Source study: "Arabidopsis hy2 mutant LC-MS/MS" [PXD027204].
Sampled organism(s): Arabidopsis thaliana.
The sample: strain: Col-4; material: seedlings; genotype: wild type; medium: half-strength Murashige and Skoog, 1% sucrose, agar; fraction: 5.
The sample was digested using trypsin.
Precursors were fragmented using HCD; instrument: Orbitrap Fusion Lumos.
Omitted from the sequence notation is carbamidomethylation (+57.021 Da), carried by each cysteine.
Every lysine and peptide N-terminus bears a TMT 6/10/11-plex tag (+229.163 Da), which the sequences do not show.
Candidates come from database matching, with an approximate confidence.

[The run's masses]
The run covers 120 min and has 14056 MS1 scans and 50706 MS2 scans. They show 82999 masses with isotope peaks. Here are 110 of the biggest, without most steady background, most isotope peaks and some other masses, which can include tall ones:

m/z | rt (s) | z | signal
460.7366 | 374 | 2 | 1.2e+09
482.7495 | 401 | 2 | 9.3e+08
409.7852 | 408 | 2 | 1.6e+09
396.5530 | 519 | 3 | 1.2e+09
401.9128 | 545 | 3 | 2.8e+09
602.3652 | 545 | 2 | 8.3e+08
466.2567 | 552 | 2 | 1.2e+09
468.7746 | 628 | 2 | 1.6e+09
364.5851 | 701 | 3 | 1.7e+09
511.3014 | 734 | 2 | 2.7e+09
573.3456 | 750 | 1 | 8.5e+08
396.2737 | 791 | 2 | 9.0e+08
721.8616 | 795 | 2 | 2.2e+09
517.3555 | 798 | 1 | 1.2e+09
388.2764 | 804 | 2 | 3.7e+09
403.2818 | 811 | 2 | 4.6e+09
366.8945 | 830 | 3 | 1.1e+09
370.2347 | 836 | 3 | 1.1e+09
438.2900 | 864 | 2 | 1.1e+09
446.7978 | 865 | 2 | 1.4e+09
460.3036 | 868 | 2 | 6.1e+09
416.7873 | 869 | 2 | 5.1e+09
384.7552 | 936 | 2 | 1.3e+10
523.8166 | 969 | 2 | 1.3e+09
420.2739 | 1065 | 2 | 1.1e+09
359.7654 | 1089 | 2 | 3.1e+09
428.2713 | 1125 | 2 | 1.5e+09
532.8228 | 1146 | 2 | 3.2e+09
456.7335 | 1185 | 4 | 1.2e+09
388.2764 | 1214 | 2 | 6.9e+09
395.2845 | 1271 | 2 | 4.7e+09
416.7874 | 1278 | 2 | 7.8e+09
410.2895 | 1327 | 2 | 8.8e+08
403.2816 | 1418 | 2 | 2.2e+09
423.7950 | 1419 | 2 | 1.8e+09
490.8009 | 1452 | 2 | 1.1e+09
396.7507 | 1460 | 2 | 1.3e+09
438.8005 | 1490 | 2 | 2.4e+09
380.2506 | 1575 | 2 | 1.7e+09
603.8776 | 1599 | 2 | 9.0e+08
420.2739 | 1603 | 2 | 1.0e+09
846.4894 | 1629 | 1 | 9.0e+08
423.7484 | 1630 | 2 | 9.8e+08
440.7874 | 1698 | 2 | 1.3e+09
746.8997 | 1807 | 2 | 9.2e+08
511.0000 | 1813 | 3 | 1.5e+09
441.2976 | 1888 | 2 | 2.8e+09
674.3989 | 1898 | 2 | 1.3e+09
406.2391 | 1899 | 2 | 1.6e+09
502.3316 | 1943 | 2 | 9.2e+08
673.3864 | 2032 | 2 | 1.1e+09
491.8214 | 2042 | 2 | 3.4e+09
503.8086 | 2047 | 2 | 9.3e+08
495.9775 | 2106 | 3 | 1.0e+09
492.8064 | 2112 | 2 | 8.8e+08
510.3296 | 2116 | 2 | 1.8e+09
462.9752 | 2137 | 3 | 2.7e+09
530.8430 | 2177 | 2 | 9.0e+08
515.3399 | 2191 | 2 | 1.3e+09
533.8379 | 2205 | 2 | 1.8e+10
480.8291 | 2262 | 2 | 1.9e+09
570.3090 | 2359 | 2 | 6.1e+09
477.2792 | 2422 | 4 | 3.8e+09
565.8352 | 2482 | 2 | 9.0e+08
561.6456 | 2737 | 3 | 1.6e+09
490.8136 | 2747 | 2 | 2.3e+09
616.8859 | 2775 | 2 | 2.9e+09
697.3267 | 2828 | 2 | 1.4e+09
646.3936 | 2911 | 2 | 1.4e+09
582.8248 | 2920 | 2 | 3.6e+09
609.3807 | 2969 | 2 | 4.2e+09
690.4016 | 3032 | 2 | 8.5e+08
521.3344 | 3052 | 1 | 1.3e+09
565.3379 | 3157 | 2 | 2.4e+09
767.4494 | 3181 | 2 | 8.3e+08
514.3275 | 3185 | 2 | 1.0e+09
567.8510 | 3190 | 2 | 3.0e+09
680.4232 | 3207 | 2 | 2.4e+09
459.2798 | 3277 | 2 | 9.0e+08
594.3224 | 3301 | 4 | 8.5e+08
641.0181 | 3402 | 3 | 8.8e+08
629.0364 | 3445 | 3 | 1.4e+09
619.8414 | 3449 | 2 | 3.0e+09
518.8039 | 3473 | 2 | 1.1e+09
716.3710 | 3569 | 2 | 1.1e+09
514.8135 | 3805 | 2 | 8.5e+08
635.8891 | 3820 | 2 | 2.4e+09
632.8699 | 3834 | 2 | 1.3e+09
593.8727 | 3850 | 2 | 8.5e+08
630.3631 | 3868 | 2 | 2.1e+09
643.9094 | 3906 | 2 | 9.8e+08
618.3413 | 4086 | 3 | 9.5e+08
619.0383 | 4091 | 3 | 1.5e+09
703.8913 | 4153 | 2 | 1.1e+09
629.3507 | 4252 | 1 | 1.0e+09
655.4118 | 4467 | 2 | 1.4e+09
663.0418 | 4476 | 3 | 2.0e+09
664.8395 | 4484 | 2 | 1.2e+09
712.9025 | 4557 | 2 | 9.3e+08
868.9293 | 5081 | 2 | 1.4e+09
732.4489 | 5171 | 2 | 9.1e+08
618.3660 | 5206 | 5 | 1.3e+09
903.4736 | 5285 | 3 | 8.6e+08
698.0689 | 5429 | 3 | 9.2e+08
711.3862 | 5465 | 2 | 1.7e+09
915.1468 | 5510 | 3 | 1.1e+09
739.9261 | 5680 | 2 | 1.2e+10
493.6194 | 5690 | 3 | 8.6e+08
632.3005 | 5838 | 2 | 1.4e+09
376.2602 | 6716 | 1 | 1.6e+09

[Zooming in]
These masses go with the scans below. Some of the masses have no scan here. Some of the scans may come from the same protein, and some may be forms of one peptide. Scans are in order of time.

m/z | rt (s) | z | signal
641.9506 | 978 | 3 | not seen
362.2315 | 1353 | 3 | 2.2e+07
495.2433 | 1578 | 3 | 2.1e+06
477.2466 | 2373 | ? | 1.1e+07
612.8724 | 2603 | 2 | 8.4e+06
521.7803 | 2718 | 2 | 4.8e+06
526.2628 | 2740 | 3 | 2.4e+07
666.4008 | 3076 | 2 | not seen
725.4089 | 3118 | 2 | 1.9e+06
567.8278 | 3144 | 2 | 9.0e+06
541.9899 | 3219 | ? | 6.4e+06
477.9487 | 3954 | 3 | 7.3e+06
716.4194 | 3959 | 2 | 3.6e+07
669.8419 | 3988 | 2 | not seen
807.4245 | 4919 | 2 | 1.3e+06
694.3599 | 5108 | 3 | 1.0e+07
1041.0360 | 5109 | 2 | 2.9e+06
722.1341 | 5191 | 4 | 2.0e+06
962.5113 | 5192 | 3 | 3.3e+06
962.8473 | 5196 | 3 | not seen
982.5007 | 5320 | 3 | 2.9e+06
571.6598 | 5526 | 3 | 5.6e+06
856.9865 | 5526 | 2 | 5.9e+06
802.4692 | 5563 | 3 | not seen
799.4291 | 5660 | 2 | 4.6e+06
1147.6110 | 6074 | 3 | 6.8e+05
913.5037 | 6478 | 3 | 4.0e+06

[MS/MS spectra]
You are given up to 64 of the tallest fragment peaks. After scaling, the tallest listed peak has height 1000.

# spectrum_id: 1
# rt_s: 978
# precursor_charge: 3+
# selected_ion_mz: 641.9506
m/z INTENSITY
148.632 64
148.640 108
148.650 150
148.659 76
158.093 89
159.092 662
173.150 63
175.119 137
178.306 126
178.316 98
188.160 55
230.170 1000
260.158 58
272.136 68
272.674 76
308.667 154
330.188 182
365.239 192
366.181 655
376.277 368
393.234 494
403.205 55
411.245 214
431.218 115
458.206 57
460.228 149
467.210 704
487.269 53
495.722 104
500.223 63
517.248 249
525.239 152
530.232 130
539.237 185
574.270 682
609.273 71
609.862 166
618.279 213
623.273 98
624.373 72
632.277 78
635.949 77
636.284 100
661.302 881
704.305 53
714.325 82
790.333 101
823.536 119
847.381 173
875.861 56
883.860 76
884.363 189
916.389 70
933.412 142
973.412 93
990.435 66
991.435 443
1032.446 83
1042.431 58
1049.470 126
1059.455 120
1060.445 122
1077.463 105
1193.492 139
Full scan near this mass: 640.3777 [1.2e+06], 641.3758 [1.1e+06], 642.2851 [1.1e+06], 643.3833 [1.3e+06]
Peptide candidates:
- DRDDSDGSWSGGGGGGGR [confident]
Source protein: Eukaryotic translation initiation factor 4B1 (EIF4B1, Q9LIN5)
Assigned peaks: 230.17 -> whole tag, 661.30 -> y9, 467.21 -> b6²⁺, 574.27 -> y8, 159.09 -> immonium W, 366.18 -> b4²⁺, 991.44 -> y12, 517.25 -> y7, 539.24 -> b8²⁺, 847.38 -> y10, 308.67 -> b3²⁺, 460.23 -> y6, 933.41 -> b6, 1193.49 -> y14, 175.12 -> y1, 530.23 -> b8-H2O²⁺, 1049.47 -> a8, 1060.45 -> b8-NH3, 1059.46 -> b8-H2O, 1077.46 -> b8, 495.72 -> b7²⁺, 790.33 -> y17²⁺, 636.28 -> precursor-H2O³⁺ 13C, 623.27 -> b9-H2O²⁺, 973.41 -> b7-NH3, 158.09 -> y1-NH3, 714.33 -> b4-NH3, 632.28 -> b9²⁺, 635.95 -> precursor-H2O³⁺, 916.39 -> b6-NH3, 272.14 -> y3-NH3, 990.44 -> b7, 500.22 -> y7-NH3, 458.21 -> b6-H2O²⁺, 403.21 -> y5, 704.31 -> b11²⁺

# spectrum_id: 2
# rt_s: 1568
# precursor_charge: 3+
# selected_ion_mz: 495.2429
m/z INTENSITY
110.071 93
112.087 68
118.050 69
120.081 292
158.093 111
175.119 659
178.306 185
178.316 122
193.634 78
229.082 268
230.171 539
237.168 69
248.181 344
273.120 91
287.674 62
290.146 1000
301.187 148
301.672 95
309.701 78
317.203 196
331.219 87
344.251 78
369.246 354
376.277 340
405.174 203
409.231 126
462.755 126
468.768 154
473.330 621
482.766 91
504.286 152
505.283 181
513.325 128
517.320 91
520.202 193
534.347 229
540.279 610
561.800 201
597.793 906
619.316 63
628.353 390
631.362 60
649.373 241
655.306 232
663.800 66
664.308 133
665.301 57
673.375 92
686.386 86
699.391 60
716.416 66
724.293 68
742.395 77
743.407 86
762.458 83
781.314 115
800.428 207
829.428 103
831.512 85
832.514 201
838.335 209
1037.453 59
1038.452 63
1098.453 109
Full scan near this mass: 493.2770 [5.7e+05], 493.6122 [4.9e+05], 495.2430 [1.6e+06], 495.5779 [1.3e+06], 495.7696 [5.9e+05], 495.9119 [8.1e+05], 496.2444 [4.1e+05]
Peptide candidates:
- RPYGGGFDDDR [confident]
Source protein: Eukaryotic translation initiation factor 4B1 (EIF4B1, Q9LIN5)
Assigned peaks: 290.15 -> y2, 597.79 -> b9²⁺, 175.12 -> y1, 540.28 -> b8²⁺, 230.17 -> whole tag, 120.08 -> immonium F, 655.31 -> b10²⁺, 838.34 -> y8, 800.43 -> b6-NH3, 405.17 -> y3, 520.20 -> y4, 409.23 -> b6²⁺, 781.31 -> y7, 158.09 -> y1-NH3, 1098.45 -> y10, 482.77 -> b7²⁺, 273.12 -> y2-NH3, 686.39 -> b4-NH3, 743.41 -> b5-NH3, 112.09 -> immonium R-NH3, 724.29 -> y6

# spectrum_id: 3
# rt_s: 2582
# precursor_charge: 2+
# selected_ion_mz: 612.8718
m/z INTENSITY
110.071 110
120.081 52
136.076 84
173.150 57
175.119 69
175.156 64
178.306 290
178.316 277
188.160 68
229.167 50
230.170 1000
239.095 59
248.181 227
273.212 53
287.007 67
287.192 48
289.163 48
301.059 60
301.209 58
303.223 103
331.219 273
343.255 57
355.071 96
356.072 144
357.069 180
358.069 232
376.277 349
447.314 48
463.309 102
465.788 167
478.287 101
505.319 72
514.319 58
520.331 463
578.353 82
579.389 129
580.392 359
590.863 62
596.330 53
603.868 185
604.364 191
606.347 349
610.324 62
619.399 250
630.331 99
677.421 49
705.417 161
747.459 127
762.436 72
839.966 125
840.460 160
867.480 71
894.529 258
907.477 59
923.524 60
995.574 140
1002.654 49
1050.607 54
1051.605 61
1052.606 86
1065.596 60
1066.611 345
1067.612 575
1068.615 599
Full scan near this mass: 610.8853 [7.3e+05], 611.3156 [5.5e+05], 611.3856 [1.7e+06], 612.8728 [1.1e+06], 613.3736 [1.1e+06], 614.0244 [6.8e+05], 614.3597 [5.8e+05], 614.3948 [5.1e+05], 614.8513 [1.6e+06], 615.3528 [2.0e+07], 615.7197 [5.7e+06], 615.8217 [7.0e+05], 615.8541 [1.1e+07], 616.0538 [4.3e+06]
Peptide candidates:
- TFQVGSK [confident]
Source protein: Germin-like protein subfamily 2 member 2 (At1g02335, Q9FZ27)
Assigned peaks: 230.17 -> whole tag, 520.33 -> y3, 376.28 -> y1, 606.35 -> b3, 331.22 -> b1, 894.53 -> y6, 619.40 -> y4, 604.36 -> precursor-NH3²⁺, 603.87 -> precursor-H2O²⁺, 705.42 -> b4, 747.46 -> y5, 303.22 -> a1, 463.31 -> y2, 478.29 -> b2, 578.35 -> a3, 762.44 -> b5, 120.08 -> immonium F, 677.42 -> a4

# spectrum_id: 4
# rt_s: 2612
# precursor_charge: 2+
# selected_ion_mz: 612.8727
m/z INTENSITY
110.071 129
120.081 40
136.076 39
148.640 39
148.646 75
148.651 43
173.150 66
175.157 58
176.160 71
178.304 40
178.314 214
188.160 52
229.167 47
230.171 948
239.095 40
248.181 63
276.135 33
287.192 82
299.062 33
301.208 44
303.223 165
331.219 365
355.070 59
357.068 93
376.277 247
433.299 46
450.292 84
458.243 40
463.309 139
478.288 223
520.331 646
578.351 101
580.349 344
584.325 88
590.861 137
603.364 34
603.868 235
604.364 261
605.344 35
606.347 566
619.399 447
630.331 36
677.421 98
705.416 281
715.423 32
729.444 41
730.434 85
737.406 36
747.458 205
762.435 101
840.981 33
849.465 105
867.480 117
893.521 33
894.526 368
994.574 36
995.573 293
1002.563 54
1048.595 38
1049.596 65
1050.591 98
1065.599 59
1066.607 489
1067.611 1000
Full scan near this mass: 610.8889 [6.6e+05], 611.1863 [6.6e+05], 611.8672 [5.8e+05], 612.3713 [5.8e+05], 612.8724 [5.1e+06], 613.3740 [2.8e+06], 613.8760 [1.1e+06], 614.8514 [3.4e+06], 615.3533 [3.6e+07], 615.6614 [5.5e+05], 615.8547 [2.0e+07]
The same precursor as scan 3. Shared peaks include that scan's b4, b5, y1, y2, y3, y4, y5 and y6.
Peptide candidates:
- TFQVGSK [confident]
Source protein: Germin-like protein subfamily 2 member 2 (At1g02335, Q9FZ27)
Assigned peaks: 230.17 -> whole tag, 520.33 -> y3, 606.35 -> b3, 619.40 -> y4, 894.53 -> y6, 331.22 -> b1, 705.42 -> b4, 604.36 -> precursor-NH3²⁺, 376.28 -> y1, 603.87 -> precursor-H2O²⁺, 478.29 -> b2, 747.46 -> y5, 303.22 -> a1, 463.31 -> y2, 849.47 -> b6, 762.44 -> b5, 578.35 -> a3, 677.42 -> a4, 730.43 -> y5-NH3, 450.29 -> a2, 729.44 -> y5-H2O, 120.08 -> immonium F, 276.14 -> int FQ

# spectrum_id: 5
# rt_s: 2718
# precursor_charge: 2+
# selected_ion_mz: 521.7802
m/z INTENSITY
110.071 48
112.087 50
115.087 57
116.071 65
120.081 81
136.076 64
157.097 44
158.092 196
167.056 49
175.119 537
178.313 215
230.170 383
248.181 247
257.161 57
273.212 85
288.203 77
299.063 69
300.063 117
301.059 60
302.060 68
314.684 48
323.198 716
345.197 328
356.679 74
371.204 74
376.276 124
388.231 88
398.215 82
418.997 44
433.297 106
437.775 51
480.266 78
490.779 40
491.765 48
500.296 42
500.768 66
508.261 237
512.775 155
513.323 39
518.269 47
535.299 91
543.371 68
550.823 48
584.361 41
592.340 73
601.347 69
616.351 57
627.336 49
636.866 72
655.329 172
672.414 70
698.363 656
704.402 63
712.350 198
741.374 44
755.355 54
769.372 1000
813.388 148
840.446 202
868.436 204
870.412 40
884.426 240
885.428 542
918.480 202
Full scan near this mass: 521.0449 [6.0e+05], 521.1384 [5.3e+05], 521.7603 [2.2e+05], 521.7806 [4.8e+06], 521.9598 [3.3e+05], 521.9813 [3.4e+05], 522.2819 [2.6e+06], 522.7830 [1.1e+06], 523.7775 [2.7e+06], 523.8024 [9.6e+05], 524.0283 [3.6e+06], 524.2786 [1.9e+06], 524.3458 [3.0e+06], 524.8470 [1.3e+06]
Peptide candidates:
- DYFGGVR [confident]
Source protein: hypothetical protein (AT9943_LOCUS17971, A0A7G2FB81)
Assigned peaks: 769.37 -> b5, 698.36 -> y6, 175.12 -> y1, 230.17 -> whole tag, 345.20 -> b1, 508.26 -> b2, 868.44 -> b6, 840.45 -> a6, 712.35 -> b4, 158.09 -> y1-NH3, 655.33 -> b3, 512.78 -> precursor-H2O²⁺, 535.30 -> y5, 388.23 -> y4, 120.08 -> immonium F, 480.27 -> a2, 371.20 -> y4-NH3, 136.08 -> immonium Y, 257.16 -> y2-NH3, 112.09 -> immonium R-NH3, 627.34 -> a3, 518.27 -> y5-NH3, 157.10 -> int GV, 741.37 -> a5

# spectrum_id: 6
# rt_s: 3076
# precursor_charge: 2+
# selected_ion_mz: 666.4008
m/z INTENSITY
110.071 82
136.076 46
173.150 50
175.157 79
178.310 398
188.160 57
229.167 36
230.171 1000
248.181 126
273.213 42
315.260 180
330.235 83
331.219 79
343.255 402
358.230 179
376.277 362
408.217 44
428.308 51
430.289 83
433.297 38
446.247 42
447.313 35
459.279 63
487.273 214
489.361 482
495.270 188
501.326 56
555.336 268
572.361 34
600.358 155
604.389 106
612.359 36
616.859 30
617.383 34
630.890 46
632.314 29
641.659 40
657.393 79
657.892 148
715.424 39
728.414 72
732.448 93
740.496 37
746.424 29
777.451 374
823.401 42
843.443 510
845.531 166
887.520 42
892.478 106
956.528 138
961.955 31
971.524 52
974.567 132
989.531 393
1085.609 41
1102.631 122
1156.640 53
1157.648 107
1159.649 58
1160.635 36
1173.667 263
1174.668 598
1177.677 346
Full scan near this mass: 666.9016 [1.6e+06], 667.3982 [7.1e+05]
Peptide candidates:
- QELQDLK [confident]
Source protein: non-specific serine/threonine protein kinase (C24_LOCUS9561, A0A5S9X3M0)
Assigned peaks: 230.17 -> whole tag, 843.44 -> b5, 489.36 -> y2, 376.28 -> y1, 487.27 -> b2, 358.23 -> b1, 845.53 -> y5, 600.36 -> b3, 657.89 -> precursor-NH3²⁺, 956.53 -> b6, 974.57 -> y6, 604.39 -> y3, 732.45 -> y4, 330.24 -> a1, 657.39 -> precursor-H2O²⁺, 728.41 -> b4, 459.28 -> a2, 715.42 -> y4-NH3, 572.36 -> a3

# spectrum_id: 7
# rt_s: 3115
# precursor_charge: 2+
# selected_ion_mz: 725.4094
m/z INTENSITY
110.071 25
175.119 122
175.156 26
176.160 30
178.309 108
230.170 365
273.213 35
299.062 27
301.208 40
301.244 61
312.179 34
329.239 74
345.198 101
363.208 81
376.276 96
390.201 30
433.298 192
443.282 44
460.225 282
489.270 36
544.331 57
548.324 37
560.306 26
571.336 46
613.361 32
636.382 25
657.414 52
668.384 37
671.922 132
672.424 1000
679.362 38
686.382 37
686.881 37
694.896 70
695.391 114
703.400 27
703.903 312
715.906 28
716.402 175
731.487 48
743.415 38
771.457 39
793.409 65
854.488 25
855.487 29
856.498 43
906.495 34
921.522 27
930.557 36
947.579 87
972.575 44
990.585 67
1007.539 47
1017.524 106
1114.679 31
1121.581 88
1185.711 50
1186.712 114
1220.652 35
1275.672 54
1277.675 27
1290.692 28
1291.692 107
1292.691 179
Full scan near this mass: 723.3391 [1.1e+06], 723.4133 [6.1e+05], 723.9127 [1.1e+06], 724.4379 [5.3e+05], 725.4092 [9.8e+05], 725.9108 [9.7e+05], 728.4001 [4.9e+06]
Peptide candidates:
- VNTLNMDGK [confident]
Source protein: hypothetical protein (AT9943_LOCUS17971, A0A7G2FB81)
Assigned peaks: 230.17 -> whole tag, 460.23 -> int TLNM, 433.30 -> y2, 716.40 -> precursor-H2O²⁺, 1017.52 -> b7, 376.28 -> y1, 1121.58 -> y8, 329.24 -> b1, 793.41 -> y5, 301.24 -> a1, 544.33 -> b3, 657.41 -> b4, 1007.54 -> y7, 443.28 -> b2, 771.46 -> b5, 679.36 -> y4, 548.32 -> y3, 906.50 -> y6

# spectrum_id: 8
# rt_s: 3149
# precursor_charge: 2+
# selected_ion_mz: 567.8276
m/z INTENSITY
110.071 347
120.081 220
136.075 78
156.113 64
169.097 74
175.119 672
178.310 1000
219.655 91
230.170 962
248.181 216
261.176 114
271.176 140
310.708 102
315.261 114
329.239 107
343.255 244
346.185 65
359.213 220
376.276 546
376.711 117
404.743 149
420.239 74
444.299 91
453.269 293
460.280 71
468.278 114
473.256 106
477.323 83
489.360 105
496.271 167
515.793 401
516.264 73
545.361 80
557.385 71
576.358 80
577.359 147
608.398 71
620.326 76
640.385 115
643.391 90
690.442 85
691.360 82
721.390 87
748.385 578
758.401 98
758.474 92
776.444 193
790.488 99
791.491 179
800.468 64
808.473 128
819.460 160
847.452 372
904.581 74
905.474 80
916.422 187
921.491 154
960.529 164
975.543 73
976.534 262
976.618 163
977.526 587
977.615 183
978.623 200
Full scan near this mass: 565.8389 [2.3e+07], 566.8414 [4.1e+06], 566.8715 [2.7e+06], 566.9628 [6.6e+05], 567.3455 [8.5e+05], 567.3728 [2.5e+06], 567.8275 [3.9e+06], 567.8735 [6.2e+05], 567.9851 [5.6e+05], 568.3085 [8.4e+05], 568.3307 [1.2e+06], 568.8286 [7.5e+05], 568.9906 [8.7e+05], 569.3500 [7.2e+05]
Peptide candidates:
- ENFAGVIR [confident]
Source protein: Uncharacterized protein (C24_LOCUS23882, A0A5S9Y979)
Assigned peaks: 230.17 -> whole tag, 175.12 -> y1, 748.39 -> b5, 847.45 -> b6, 120.08 -> immonium F, 359.21 -> b1, 776.44 -> y7, 960.53 -> b7, 819.46 -> a6, 271.18 -> y2-NH3, 473.26 -> b2, 444.30 -> y4, 691.36 -> b4, 620.33 -> b3

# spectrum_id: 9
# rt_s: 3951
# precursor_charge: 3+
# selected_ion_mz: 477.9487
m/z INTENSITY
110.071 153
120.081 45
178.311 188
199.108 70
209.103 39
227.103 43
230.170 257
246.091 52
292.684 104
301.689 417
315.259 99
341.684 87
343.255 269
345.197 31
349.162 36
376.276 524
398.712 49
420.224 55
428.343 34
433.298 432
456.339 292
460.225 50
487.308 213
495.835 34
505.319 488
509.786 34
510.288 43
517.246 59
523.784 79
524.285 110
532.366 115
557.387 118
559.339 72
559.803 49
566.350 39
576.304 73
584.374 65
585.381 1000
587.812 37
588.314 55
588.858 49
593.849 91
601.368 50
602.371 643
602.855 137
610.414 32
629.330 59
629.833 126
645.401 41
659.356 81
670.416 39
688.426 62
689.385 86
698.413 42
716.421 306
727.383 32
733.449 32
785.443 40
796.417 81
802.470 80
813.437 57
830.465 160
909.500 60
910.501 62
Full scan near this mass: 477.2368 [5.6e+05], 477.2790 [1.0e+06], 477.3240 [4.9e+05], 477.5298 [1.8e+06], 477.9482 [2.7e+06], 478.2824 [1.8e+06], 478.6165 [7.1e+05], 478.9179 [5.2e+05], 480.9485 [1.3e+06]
Peptide candidates:
- ILEMNPEK [confident]
Source protein: Fe-S cluster assembly factor HCF101, chloroplastic (HCF101, Q6STH5)
Assigned peaks: 585.38 -> b3, 602.37 -> y3, 376.28 -> y1, 505.32 -> y2, 301.69 -> y3²⁺, 716.42 -> b4, 456.34 -> b2, 343.26 -> b1, 230.17 -> whole tag, 487.31 -> y2-H2O, 830.47 -> b5, 557.39 -> a3, 292.68 -> y3-H2O²⁺, 315.26 -> a1, 802.47 -> a5, 199.11 -> int PE-CO, 910.50 -> b6-H2O 13C, 688.43 -> a4, 909.50 -> b6-H2O, 813.44 -> b5-NH3, 246.09 -> int MN, 227.10 -> int PE, 698.41 -> b4-H2O, 428.34 -> a2

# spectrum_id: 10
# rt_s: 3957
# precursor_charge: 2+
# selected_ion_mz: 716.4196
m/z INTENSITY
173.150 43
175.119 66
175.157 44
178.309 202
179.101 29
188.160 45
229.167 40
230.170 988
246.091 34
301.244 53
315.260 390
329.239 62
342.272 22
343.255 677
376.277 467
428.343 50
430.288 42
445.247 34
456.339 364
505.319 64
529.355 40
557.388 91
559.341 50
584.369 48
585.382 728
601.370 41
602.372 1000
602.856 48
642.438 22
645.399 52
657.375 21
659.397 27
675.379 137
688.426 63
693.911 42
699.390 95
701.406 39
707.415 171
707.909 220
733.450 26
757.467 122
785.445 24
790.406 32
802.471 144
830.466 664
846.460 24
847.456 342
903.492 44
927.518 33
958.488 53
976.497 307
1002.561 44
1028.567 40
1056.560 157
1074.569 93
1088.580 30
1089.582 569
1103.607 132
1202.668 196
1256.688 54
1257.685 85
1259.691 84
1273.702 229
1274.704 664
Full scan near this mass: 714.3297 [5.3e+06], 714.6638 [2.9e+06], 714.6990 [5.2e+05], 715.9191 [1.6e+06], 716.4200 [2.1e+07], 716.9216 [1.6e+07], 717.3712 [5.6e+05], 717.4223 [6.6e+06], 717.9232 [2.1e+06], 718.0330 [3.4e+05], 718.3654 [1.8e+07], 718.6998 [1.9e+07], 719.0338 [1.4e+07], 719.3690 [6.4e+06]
The same neutral mass as scan 9, at another charge and at about the same time. The peaks in common include scan 9's b1, b2, b3, b5, y1, y2 and y3.
Peptide candidates:
- ILEMNPEK [fairly confident]
Source protein: Fe-S cluster assembly factor HCF101, chloroplastic (HCF101, Q6STH5)
Assigned peaks: 602.37 -> y3, 230.17 -> whole tag, 585.38 -> b3, 343.26 -> b1, 830.47 -> b5, 1089.58 -> y7, 376.28 -> y1, 315.26 -> a1, 456.34 -> b2, 847.46 -> y5, 976.50 -> y6, 707.91 -> precursor-NH3²⁺, 707.42 -> precursor-H2O²⁺, 1056.56 -> b7, 802.47 -> a5, 699.39 -> y4-NH3, 557.39 -> a3, 505.32 -> y2, 958.49 -> y6-H2O, 428.34 -> a2, 1028.57 -> a7, 246.09 -> int MN, 927.52 -> b6

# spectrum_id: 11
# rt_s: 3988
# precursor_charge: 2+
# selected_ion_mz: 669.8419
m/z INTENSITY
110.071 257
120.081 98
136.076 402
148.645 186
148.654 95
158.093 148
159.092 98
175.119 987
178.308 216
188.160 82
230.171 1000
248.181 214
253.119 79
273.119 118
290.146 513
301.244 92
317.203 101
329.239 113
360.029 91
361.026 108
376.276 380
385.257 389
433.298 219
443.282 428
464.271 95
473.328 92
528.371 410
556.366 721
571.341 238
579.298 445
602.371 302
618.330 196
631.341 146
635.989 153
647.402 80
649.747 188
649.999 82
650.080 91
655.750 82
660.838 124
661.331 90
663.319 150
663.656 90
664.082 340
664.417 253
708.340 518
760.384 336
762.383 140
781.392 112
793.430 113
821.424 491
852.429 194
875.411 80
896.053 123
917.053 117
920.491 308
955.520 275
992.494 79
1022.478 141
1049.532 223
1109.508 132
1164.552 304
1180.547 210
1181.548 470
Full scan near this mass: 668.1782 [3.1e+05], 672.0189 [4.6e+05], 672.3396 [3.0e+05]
Peptide candidates:
- SFDELVEDR [confident]
Source protein: Eukaryotic aspartyl protease family protein (At3g51350, F4J3C0)
Assigned peaks: 230.17 -> whole tag, 175.12 -> y1, 708.34 -> b4, 290.15 -> y2, 821.42 -> b5, 579.30 -> b3, 760.38 -> y6, 920.49 -> b6, 1164.55 -> b8, 1049.53 -> b7, 158.09 -> y1-NH3, 631.34 -> y5, 1022.48 -> y8, 660.84 -> precursor-H2O²⁺, 273.12 -> y2-NH3, 793.43 -> a5, 317.20 -> b1, 120.08 -> immonium F, 464.27 -> b2, 661.33 -> precursor-NH3²⁺, 875.41 -> y7

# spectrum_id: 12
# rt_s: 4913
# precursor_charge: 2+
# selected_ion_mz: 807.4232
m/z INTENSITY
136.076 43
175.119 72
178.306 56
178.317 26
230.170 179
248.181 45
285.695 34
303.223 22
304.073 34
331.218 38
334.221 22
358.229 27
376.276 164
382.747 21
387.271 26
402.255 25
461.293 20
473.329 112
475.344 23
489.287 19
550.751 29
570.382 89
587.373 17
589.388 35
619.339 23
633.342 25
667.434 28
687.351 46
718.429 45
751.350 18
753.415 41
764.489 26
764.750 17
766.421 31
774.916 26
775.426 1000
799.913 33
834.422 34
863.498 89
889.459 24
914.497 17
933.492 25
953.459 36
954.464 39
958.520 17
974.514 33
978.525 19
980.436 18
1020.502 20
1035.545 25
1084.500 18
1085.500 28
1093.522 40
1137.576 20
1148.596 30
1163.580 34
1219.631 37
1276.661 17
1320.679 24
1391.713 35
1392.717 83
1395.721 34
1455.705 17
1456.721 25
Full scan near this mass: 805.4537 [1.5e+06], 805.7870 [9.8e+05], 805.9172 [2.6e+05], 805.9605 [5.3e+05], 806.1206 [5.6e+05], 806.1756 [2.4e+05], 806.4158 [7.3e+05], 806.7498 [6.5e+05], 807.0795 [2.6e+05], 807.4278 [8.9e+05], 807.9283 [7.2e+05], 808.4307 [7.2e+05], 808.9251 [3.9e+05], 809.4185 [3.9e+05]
Peptide candidates:
- TASM(ox)DFVTELVR [fairly confident]
Source protein: Importin beta-like SAD2 homolog (At3g59020, F4J738)
Assigned peaks: 775.43 -> precursor-CH4SO²⁺, 230.17 -> whole tag, 863.50 -> y7, 175.12 -> y1, 687.35 -> b5-CH4SO, 331.22 -> b1, 1219.63 -> y11-CH4SO, 1163.58 -> b9-CH4SO, 834.42 -> b6-CH4SO, 1148.60 -> y10-CH4SO, 387.27 -> y3, 933.49 -> b7-CH4SO, 402.26 -> b2, 303.22 -> a1, 461.29 -> a3, 978.53 -> y8, 489.29 -> b3, 751.35 -> b5, 1276.66 -> b10-CH4SO

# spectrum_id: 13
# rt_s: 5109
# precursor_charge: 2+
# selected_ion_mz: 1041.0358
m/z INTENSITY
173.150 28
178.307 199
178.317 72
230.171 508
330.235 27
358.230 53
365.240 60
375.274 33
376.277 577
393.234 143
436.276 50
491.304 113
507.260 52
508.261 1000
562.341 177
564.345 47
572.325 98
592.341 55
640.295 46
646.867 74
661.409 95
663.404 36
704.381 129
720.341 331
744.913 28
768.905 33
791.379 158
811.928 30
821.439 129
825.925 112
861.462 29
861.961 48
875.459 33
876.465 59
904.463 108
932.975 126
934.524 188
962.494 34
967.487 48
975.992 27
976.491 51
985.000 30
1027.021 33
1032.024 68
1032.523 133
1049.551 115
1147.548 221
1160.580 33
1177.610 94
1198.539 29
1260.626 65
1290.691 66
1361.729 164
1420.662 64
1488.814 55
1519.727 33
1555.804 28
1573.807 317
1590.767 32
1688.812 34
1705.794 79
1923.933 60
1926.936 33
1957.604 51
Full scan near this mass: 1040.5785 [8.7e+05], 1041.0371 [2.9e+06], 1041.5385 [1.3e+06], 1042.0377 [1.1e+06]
Peptide candidates:
- YDPDALQDLCVADK [confident]
Source protein: Germin-like protein subfamily 2 member 2 (At1g02335, Q9FZ27)
Assigned peaks: 508.26 -> b2, 376.28 -> y1, 230.17 -> whole tag, 720.34 -> b4, 1573.81 -> y12, 1147.55 -> b8, 934.52 -> y6, 562.34 -> y3, 1361.73 -> y10, 791.38 -> b5, 393.23 -> b1, 1032.52 -> b7, 821.44 -> y5, 1049.55 -> y7, 491.30 -> y2, 904.46 -> b6, 661.41 -> y4, 1177.61 -> y8, 1705.79 -> b13, 1032.02 -> precursor-H2O²⁺, 1290.69 -> y9, 1260.63 -> b9, 1420.66 -> b10, 365.24 -> a1, 876.47 -> a6, 640.30 -> int PDALQD, 1160.58 -> y8-NH3, 1519.73 -> b11, 1590.77 -> b12, 1555.80 -> y12-H2O

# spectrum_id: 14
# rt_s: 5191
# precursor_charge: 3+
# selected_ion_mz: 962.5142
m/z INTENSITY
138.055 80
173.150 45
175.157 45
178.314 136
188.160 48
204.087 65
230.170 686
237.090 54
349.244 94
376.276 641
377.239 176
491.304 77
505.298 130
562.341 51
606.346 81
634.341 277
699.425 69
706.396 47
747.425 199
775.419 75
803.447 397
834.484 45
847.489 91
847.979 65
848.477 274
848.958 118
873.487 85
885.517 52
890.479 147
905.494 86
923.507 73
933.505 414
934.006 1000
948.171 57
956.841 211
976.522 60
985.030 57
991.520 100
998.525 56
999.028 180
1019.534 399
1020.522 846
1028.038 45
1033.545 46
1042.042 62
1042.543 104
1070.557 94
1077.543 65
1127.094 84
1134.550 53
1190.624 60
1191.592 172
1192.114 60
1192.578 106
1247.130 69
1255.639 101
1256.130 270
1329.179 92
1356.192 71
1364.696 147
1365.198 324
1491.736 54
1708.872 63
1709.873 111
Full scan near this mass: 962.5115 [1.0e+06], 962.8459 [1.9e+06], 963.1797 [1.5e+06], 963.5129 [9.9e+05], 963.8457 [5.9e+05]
Peptide candidates:
- FQELTGN(deam)GIFKGDESPGSADK [confident]
Source protein: hypothetical protein (AT9943_LOCUS17971, A0A7G2FB81)
Assigned peaks: 934.01 -> b13²⁺, 1020.52 -> b7, 230.17 -> whole tag, 376.28 -> y1, 933.51 -> y14²⁺, 803.45 -> y6, 634.34 -> b3, 848.48 -> b5, 1256.13 -> b20²⁺ 13C, 956.84 -> precursor-NH3³⁺, 747.43 -> b4, 377.24 -> b1, 890.48 -> y7, 505.30 -> b2, 1042.54 -> b15²⁺ 13C, 1255.64 -> b20²⁺, 349.24 -> a1, 905.49 -> b6, 606.35 -> a3, 491.30 -> y2, 847.98 -> b11²⁺, 1077.54 -> b8, 1042.04 -> b15²⁺, 1190.62 -> b9, 998.53 -> b14²⁺, 1134.55 -> y9, 562.34 -> y3, 706.40 -> y5

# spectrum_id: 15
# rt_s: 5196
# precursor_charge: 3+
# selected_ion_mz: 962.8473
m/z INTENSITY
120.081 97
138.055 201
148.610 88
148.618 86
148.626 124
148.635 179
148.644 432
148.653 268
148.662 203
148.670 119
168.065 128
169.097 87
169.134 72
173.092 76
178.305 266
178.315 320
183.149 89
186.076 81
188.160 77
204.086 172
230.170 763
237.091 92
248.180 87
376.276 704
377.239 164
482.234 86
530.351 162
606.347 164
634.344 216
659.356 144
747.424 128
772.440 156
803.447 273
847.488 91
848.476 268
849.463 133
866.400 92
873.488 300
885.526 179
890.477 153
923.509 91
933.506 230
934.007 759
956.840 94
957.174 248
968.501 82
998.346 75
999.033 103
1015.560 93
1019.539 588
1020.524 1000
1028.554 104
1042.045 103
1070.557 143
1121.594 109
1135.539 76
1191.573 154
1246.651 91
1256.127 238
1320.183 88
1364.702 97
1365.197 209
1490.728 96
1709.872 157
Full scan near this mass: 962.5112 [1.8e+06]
Peptide candidates:
- FQELTGN(deam)GIFKGDESPGSADK with an M+1 precursor [fairly confident]
Source protein: hypothetical protein (AT9943_LOCUS17971, A0A7G2FB81)
Assigned peaks: 1020.52 -> b7, 230.17 -> whole tag, 934.01 -> b13²⁺, 376.28 -> y1, 803.45 -> y6, 848.48 -> b5, 957.17 -> precursor-NH3³⁺ 13C, 933.51 -> y14²⁺, 634.34 -> b3, 606.35 -> a3, 377.24 -> b1, 1191.57 -> y10, 890.48 -> y7, 659.36 -> int KGDE, 747.42 -> b4, 1042.05 -> b15²⁺, 120.08 -> immonium F, 956.84 -> precursor-NH3³⁺

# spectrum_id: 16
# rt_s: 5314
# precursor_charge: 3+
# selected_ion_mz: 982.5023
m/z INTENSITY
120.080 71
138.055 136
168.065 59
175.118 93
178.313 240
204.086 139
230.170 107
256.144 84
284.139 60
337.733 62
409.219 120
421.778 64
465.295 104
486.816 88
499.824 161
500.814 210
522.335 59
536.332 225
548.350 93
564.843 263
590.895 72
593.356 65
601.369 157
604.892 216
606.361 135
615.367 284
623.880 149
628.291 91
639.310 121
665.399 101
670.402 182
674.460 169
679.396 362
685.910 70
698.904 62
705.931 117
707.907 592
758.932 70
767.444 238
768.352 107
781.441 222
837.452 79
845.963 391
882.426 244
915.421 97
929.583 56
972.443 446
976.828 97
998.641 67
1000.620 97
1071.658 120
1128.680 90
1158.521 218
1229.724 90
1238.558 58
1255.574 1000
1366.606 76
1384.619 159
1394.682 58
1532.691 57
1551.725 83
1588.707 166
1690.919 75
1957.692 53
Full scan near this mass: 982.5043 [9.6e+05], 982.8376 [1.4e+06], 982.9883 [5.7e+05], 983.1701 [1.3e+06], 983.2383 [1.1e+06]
Peptide candidates:
- SKPASAAGTQGFEPWGFETESFR [confident]
Source protein: non-specific serine/threonine protein kinase (C24_LOCUS9561, A0A5S9X3M0)
Assigned peaks: 1255.57 -> y10, 707.91 -> b11²⁺, 972.44 -> y8, 845.96 -> b13²⁺, 679.40 -> b10²⁺, 615.37 -> b9²⁺, 564.84 -> b8²⁺, 536.33 -> b7²⁺, 781.44 -> b12²⁺, 1158.52 -> y9, 500.81 -> b6²⁺, 674.46 -> b2, 1588.71 -> y13, 1384.62 -> y11, 606.36 -> b9-H2O²⁺, 639.31 -> y5, 1071.66 -> b7, 409.22 -> y3, 768.35 -> y6, 230.17 -> whole tag, 465.30 -> b5²⁺, 976.83 -> precursor-NH3³⁺, 1000.62 -> b6, 915.42 -> y7, 175.12 -> y1, 628.29 -> y10²⁺, 1128.68 -> b8, 1229.72 -> b9, 256.14 -> int PW-CO, 837.45 -> b13-NH3²⁺, 1366.61 -> y11-H2O, 1690.92 -> b13, 120.08 -> immonium F, 421.78 -> b4²⁺, 698.90 -> b11-H2O²⁺, 337.73 -> b2²⁺, 284.14 -> int PW, 1238.56 -> y10-NH3, 929.58 -> b5

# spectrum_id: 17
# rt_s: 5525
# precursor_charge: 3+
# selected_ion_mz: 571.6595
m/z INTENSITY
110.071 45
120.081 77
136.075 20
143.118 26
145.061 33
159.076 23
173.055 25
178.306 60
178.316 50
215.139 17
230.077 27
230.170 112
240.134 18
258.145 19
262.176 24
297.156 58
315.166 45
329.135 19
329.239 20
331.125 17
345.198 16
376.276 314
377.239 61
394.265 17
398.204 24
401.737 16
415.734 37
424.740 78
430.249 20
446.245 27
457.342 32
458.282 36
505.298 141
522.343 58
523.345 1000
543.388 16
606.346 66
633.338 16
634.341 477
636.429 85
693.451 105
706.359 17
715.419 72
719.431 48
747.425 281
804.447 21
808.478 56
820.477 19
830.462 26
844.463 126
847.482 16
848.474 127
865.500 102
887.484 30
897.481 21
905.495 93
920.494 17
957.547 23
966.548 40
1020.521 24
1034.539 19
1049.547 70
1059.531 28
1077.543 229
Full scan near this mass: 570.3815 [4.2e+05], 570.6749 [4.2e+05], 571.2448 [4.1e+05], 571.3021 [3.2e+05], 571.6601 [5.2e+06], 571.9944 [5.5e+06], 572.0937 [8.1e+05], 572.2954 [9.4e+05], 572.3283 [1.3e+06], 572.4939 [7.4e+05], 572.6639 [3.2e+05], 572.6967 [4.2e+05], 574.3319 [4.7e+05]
Compared with scan 14, this peptide measures about 1172.56 Da lighter. Shared peaks include that scan's b2, b3, b4, b5, b6, b7, b8 and y1.
Peptide candidates:
- FQELTGN(deam)GIFK [confident]
Source protein: hypothetical protein (AT9943_LOCUS17971, A0A7G2FB81)
Assigned peaks: 523.35 -> y2, 634.34 -> b3, 376.28 -> y1, 747.43 -> b4, 1077.54 -> b8, 505.30 -> b2, 848.47 -> b5, 230.17 -> whole tag, 693.45 -> y4, 865.50 -> y6, 905.50 -> b6, 636.43 -> y3, 424.74 -> y6-NH3²⁺, 120.08 -> immonium F, 1049.55 -> a8, 606.35 -> a3, 377.24 -> b1, 808.48 -> y5, 719.43 -> a4, 966.55 -> y7, 145.06 -> int GN(deam)-CO, 887.48 -> b6-H2O, 1059.53 -> b8-H2O, 230.08 -> int GN(deam)G, 830.46 -> b5-H2O, 173.06 -> int GN(deam), 1020.52 -> b7, 262.18 -> y2²⁺, 159.08 -> int TG, 820.48 -> a5, 331.13 -> int TGN(deam)G, 215.14 -> int LT

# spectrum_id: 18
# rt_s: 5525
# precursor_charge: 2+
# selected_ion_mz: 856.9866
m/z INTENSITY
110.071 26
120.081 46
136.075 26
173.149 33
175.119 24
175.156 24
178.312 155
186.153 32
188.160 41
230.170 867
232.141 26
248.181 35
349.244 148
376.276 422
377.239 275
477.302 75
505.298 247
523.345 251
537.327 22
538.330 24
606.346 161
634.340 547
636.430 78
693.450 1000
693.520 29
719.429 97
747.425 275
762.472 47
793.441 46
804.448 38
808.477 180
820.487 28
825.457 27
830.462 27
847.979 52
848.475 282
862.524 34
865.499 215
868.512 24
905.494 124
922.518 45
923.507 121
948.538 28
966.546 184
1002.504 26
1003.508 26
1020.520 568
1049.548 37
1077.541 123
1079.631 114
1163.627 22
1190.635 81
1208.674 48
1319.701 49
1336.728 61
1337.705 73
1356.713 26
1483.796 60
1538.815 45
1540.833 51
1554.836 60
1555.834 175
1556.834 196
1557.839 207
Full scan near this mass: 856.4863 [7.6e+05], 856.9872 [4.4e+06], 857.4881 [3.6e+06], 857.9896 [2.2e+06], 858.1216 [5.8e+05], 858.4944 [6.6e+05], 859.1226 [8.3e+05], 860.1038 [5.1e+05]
The same neutral mass as scan 17, at another charge and at about the same time. Shared peaks include scan 17's b8, y1, y2, y3, y4, y5, y6 and y7.
Peptide candidates:
- FQELTGN(deam)GIFK [confident]
Source protein: hypothetical protein (AT9943_LOCUS17971, A0A7G2FB81)
Assigned peaks: 693.45 -> y4, 230.17 -> whole tag, 1020.52 -> b7, 634.34 -> b3, 376.28 -> y1, 848.48 -> b5, 747.43 -> b4, 377.24 -> b1, 523.35 -> y2, 505.30 -> b2, 865.50 -> y6, 966.55 -> y7, 808.48 -> y5, 606.35 -> a3, 349.24 -> a1, 905.49 -> b6, 1077.54 -> b8, 1079.63 -> y8, 719.43 -> a4, 1190.64 -> b9, 636.43 -> y3, 477.30 -> a2, 1337.71 -> b10, 1336.73 -> y10, 847.98 -> precursor-H2O²⁺, 1208.67 -> y9, 120.08 -> immonium F, 1049.55 -> a8, 948.54 -> y7-H2O, 830.46 -> b5-H2O, 1003.51 -> b7-H2O 13C, 1002.50 -> b7-H2O

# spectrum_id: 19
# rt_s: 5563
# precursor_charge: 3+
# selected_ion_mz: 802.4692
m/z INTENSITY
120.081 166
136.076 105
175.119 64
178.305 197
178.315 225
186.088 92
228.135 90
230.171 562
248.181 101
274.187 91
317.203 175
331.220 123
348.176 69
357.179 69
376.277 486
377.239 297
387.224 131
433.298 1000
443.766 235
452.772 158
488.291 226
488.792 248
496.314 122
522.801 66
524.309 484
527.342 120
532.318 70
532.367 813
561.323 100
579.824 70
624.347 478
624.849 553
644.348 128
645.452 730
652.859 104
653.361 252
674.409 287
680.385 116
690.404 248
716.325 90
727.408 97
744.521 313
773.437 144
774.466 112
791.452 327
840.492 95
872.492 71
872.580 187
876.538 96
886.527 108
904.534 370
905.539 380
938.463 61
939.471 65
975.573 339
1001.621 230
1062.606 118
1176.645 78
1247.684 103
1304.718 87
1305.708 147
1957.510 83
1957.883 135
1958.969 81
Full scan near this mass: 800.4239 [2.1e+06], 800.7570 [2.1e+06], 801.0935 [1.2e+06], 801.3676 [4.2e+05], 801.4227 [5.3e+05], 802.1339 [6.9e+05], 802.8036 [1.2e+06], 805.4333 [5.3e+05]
Peptide candidates: unknown
Part of the spectrum fits: TPVYTIASNAGVEGAVIVGK/3 at m/z 802.14, with 376.28 -> y1, 433.30 -> y2, 527.34 -> b3, 532.37 -> y3, 645.45 -> y4, 690.40 -> b4, 744.52 -> y5, 791.45 -> b5, 872.58 -> y7, 904.53 -> b6, 975.57 -> b7, 1001.62 -> y8, 1062.61 -> b8, 1176.65 -> b9, 1247.68 -> b10

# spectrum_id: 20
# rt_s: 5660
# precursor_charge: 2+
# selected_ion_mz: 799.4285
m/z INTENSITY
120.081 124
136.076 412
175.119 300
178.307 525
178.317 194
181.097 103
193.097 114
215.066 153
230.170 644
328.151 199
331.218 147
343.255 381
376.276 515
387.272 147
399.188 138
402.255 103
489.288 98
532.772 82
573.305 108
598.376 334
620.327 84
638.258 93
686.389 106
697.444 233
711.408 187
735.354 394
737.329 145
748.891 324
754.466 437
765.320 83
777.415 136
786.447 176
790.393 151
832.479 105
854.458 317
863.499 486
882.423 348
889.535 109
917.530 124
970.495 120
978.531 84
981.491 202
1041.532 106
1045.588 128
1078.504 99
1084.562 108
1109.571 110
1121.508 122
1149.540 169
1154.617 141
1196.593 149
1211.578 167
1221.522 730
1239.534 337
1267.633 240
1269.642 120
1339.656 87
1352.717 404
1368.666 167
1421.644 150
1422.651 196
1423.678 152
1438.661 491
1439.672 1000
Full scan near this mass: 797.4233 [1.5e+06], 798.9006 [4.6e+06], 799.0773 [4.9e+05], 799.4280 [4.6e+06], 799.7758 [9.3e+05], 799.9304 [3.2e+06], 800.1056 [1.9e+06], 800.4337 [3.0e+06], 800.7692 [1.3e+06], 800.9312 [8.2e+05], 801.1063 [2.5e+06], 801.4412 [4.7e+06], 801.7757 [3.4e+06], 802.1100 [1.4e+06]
Relative to scan 12, the neutral mass is about 15.99 Da lighter. The peaks in common include that scan's b1, b2, b3, y1, y3, y7 and y8. Moved by the same mass: scan 12's b5 to 735.35.
Peptide candidates:
- TASMDFVTELVR [confident]
Source protein: Importin beta-like SAD2 homolog (At3g59020, F4J738)
Assigned peaks: 230.17 -> whole tag, 863.50 -> y7, 735.35 -> b5, 882.42 -> b6, 175.12 -> y1, 1267.63 -> y11, 981.49 -> b7, 1211.58 -> b9, 1196.59 -> y10, 331.22 -> b1, 387.27 -> y3, 120.08 -> immonium F, 1109.57 -> y9, 402.26 -> b2, 489.29 -> b3, 620.33 -> b4, 978.53 -> y8

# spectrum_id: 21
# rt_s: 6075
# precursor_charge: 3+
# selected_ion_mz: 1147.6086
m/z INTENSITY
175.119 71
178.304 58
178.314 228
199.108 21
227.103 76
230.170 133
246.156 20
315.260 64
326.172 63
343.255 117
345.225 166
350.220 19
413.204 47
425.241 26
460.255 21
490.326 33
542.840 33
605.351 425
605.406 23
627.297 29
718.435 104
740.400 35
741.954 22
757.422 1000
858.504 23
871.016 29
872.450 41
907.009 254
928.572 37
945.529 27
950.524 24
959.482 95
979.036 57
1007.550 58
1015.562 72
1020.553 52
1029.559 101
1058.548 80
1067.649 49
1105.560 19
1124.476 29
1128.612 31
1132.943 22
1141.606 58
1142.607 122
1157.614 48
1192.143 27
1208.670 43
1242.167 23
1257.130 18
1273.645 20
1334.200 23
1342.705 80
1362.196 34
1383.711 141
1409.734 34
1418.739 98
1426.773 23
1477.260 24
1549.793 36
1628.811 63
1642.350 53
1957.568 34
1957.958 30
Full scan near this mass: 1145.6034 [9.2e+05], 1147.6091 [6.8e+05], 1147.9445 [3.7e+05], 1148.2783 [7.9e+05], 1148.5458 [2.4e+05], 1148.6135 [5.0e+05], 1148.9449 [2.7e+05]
Peptide candidates:
- LFDLPIRPTLSASGDSGTPEVVSDPLSDVAR [confident]
Source protein: Fe-S cluster assembly factor HCF101, chloroplastic (HCF101, Q6STH5)
Assigned peaks: 757.42 -> y7, 605.35 -> b3, 907.01 -> b15²⁺, 345.23 -> y3, 1383.71 -> y13, 230.17 -> whole tag, 1142.61 -> b20²⁺, 343.26 -> b1, 718.44 -> b4, 1029.56 -> b18²⁺, 1418.74 -> y28²⁺, 959.48 -> y9, 1058.55 -> y10, 1342.71 -> b24²⁺, 227.10 -> int PE, 175.12 -> y1, 315.26 -> a1, 1628.81 -> y16, 326.17 -> int DLP, 1141.61 -> precursor-H2O³⁺, 979.04 -> b17²⁺, 1020.55 -> b18-H2O²⁺, 1067.65 -> b7-NH3, 1157.61 -> y11, 413.20 -> int SDPL, 872.45 -> y8, 928.57 -> b6, 1549.79 -> y30²⁺, 740.40 -> y7-NH3, 1362.20 -> y27²⁺, 1409.73 -> y28-H2O²⁺, 542.84 -> b7²⁺, 490.33 -> b2, 627.30 -> int PEVVSD, 1192.14 -> b21²⁺, 425.24 -> int PEVV, 950.52 -> b16²⁺, 1334.20 -> b24-NH3²⁺, 741.95 -> b11²⁺, 199.11 -> int PT, 460.26 -> y4, 246.16 -> y2, 1257.13 -> y25²⁺

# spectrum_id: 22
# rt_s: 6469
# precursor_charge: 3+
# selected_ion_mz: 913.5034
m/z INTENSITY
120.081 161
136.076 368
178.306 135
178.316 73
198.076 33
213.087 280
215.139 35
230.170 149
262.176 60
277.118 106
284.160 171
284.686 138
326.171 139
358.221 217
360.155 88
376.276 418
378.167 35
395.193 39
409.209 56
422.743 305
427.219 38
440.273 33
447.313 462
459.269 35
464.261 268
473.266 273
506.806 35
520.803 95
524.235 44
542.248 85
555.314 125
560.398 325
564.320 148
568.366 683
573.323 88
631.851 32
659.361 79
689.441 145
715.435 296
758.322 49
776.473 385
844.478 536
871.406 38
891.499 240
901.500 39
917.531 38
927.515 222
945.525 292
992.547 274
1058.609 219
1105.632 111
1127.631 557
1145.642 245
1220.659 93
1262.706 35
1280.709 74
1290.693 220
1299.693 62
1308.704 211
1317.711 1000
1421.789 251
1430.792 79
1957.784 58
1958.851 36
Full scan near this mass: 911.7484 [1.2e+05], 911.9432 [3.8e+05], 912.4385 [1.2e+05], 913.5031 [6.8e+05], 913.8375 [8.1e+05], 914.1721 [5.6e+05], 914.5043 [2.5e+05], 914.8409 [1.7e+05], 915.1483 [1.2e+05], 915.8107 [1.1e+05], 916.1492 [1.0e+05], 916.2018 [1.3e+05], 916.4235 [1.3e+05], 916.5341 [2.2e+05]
Peptide candidates: none found

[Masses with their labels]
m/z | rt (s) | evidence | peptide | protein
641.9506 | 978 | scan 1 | DRDDSDGSWSGGGGGGGR | EIF4B1
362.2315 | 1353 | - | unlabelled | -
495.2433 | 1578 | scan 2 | RPYGGGFDDDR | EIF4B1
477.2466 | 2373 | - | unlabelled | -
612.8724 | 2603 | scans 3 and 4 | TFQVGSK | At1g02335
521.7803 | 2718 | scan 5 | DYFGGVR | hypothetical protein (A0A7G2FB81)
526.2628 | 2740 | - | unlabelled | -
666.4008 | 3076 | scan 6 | QELQDLK | non-specific serine/threonine protein kinase (A0A5S9X3M0)
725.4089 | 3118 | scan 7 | VNTLNMDGK | hypothetical protein (A0A7G2FB81)
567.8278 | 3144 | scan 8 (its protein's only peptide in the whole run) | ENFAGVIR | Uncharacterized protein (A0A5S9Y979) (rests on one peptide)
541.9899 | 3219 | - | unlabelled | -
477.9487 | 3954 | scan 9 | ILEMNPEK | HCF101
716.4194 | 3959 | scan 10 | ILEMNPEK | HCF101
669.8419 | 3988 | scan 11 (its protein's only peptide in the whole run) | SFDELVEDR | Eukaryotic aspartyl protease family protein (F4J3C0) (rests on one peptide)
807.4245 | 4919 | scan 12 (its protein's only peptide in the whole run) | TASM(ox)DFVTELVR | At3g59020 (rests on one peptide)
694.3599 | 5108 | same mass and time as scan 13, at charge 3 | YDPDALQDLCVADK | At1g02335
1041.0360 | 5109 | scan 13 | YDPDALQDLCVADK | At1g02335
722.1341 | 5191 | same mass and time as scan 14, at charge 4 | FQELTGN(deam)GIFKGDESPGSADK | hypothetical protein (A0A7G2FB81)
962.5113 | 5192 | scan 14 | FQELTGN(deam)GIFKGDESPGSADK | hypothetical protein (A0A7G2FB81)
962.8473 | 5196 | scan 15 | FQELTGN(deam)GIFKGDESPGSADK with an M+1 precursor | hypothetical protein (A0A7G2FB81)
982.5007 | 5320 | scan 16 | SKPASAAGTQGFEPWGFETESFR | non-specific serine/threonine protein kinase (A0A5S9X3M0)
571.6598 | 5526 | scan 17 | FQELTGN(deam)GIFK | hypothetical protein (A0A7G2FB81)
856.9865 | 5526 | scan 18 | FQELTGN(deam)GIFK | hypothetical protein (A0A7G2FB81)
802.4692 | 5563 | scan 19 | unlabelled | -
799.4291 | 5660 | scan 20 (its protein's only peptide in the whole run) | TASMDFVTELVR | At3g59020 (rests on one peptide)
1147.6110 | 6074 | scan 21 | LFDLPIRPTLSASGDSGTPEVVSDPLSDVAR | HCF101
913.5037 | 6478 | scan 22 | unlabelled | -

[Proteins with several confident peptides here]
- Scans 1 and 2: 2 peptides of Eukaryotic translation initiation factor 4B1 (EIF4B1, Q9LIN5). These scans cover residues 124-152 of its 532 residues.
- Scans 3, 4 and 13: 2 peptides of Germin-like protein subfamily 2 member 2 (At1g02335, Q9FZ27). These scans cover residues 23-36 and 200-206 of its 219 residues.
- Scans 5, 7, 14, 15, 17 and 18: 4 peptides of hypothetical protein (AT9943_LOCUS17971, A0A7G2FB81). These scans cover residues 288-308, 333-339 and 801-809 of its 920 residues.
- Scans 6 and 16: 2 peptides of non-specific serine/threonine protein kinase (C24_LOCUS9561, A0A5S9X3M0). These scans cover residues 516-522 and 613-635 of its 683 residues.
- Scans 9, 10 and 21: 2 peptides of Fe-S cluster assembly factor HCF101, chloroplastic (HCF101, Q6STH5). These scans cover residues 230-237 and 376-406 of its 532 residues.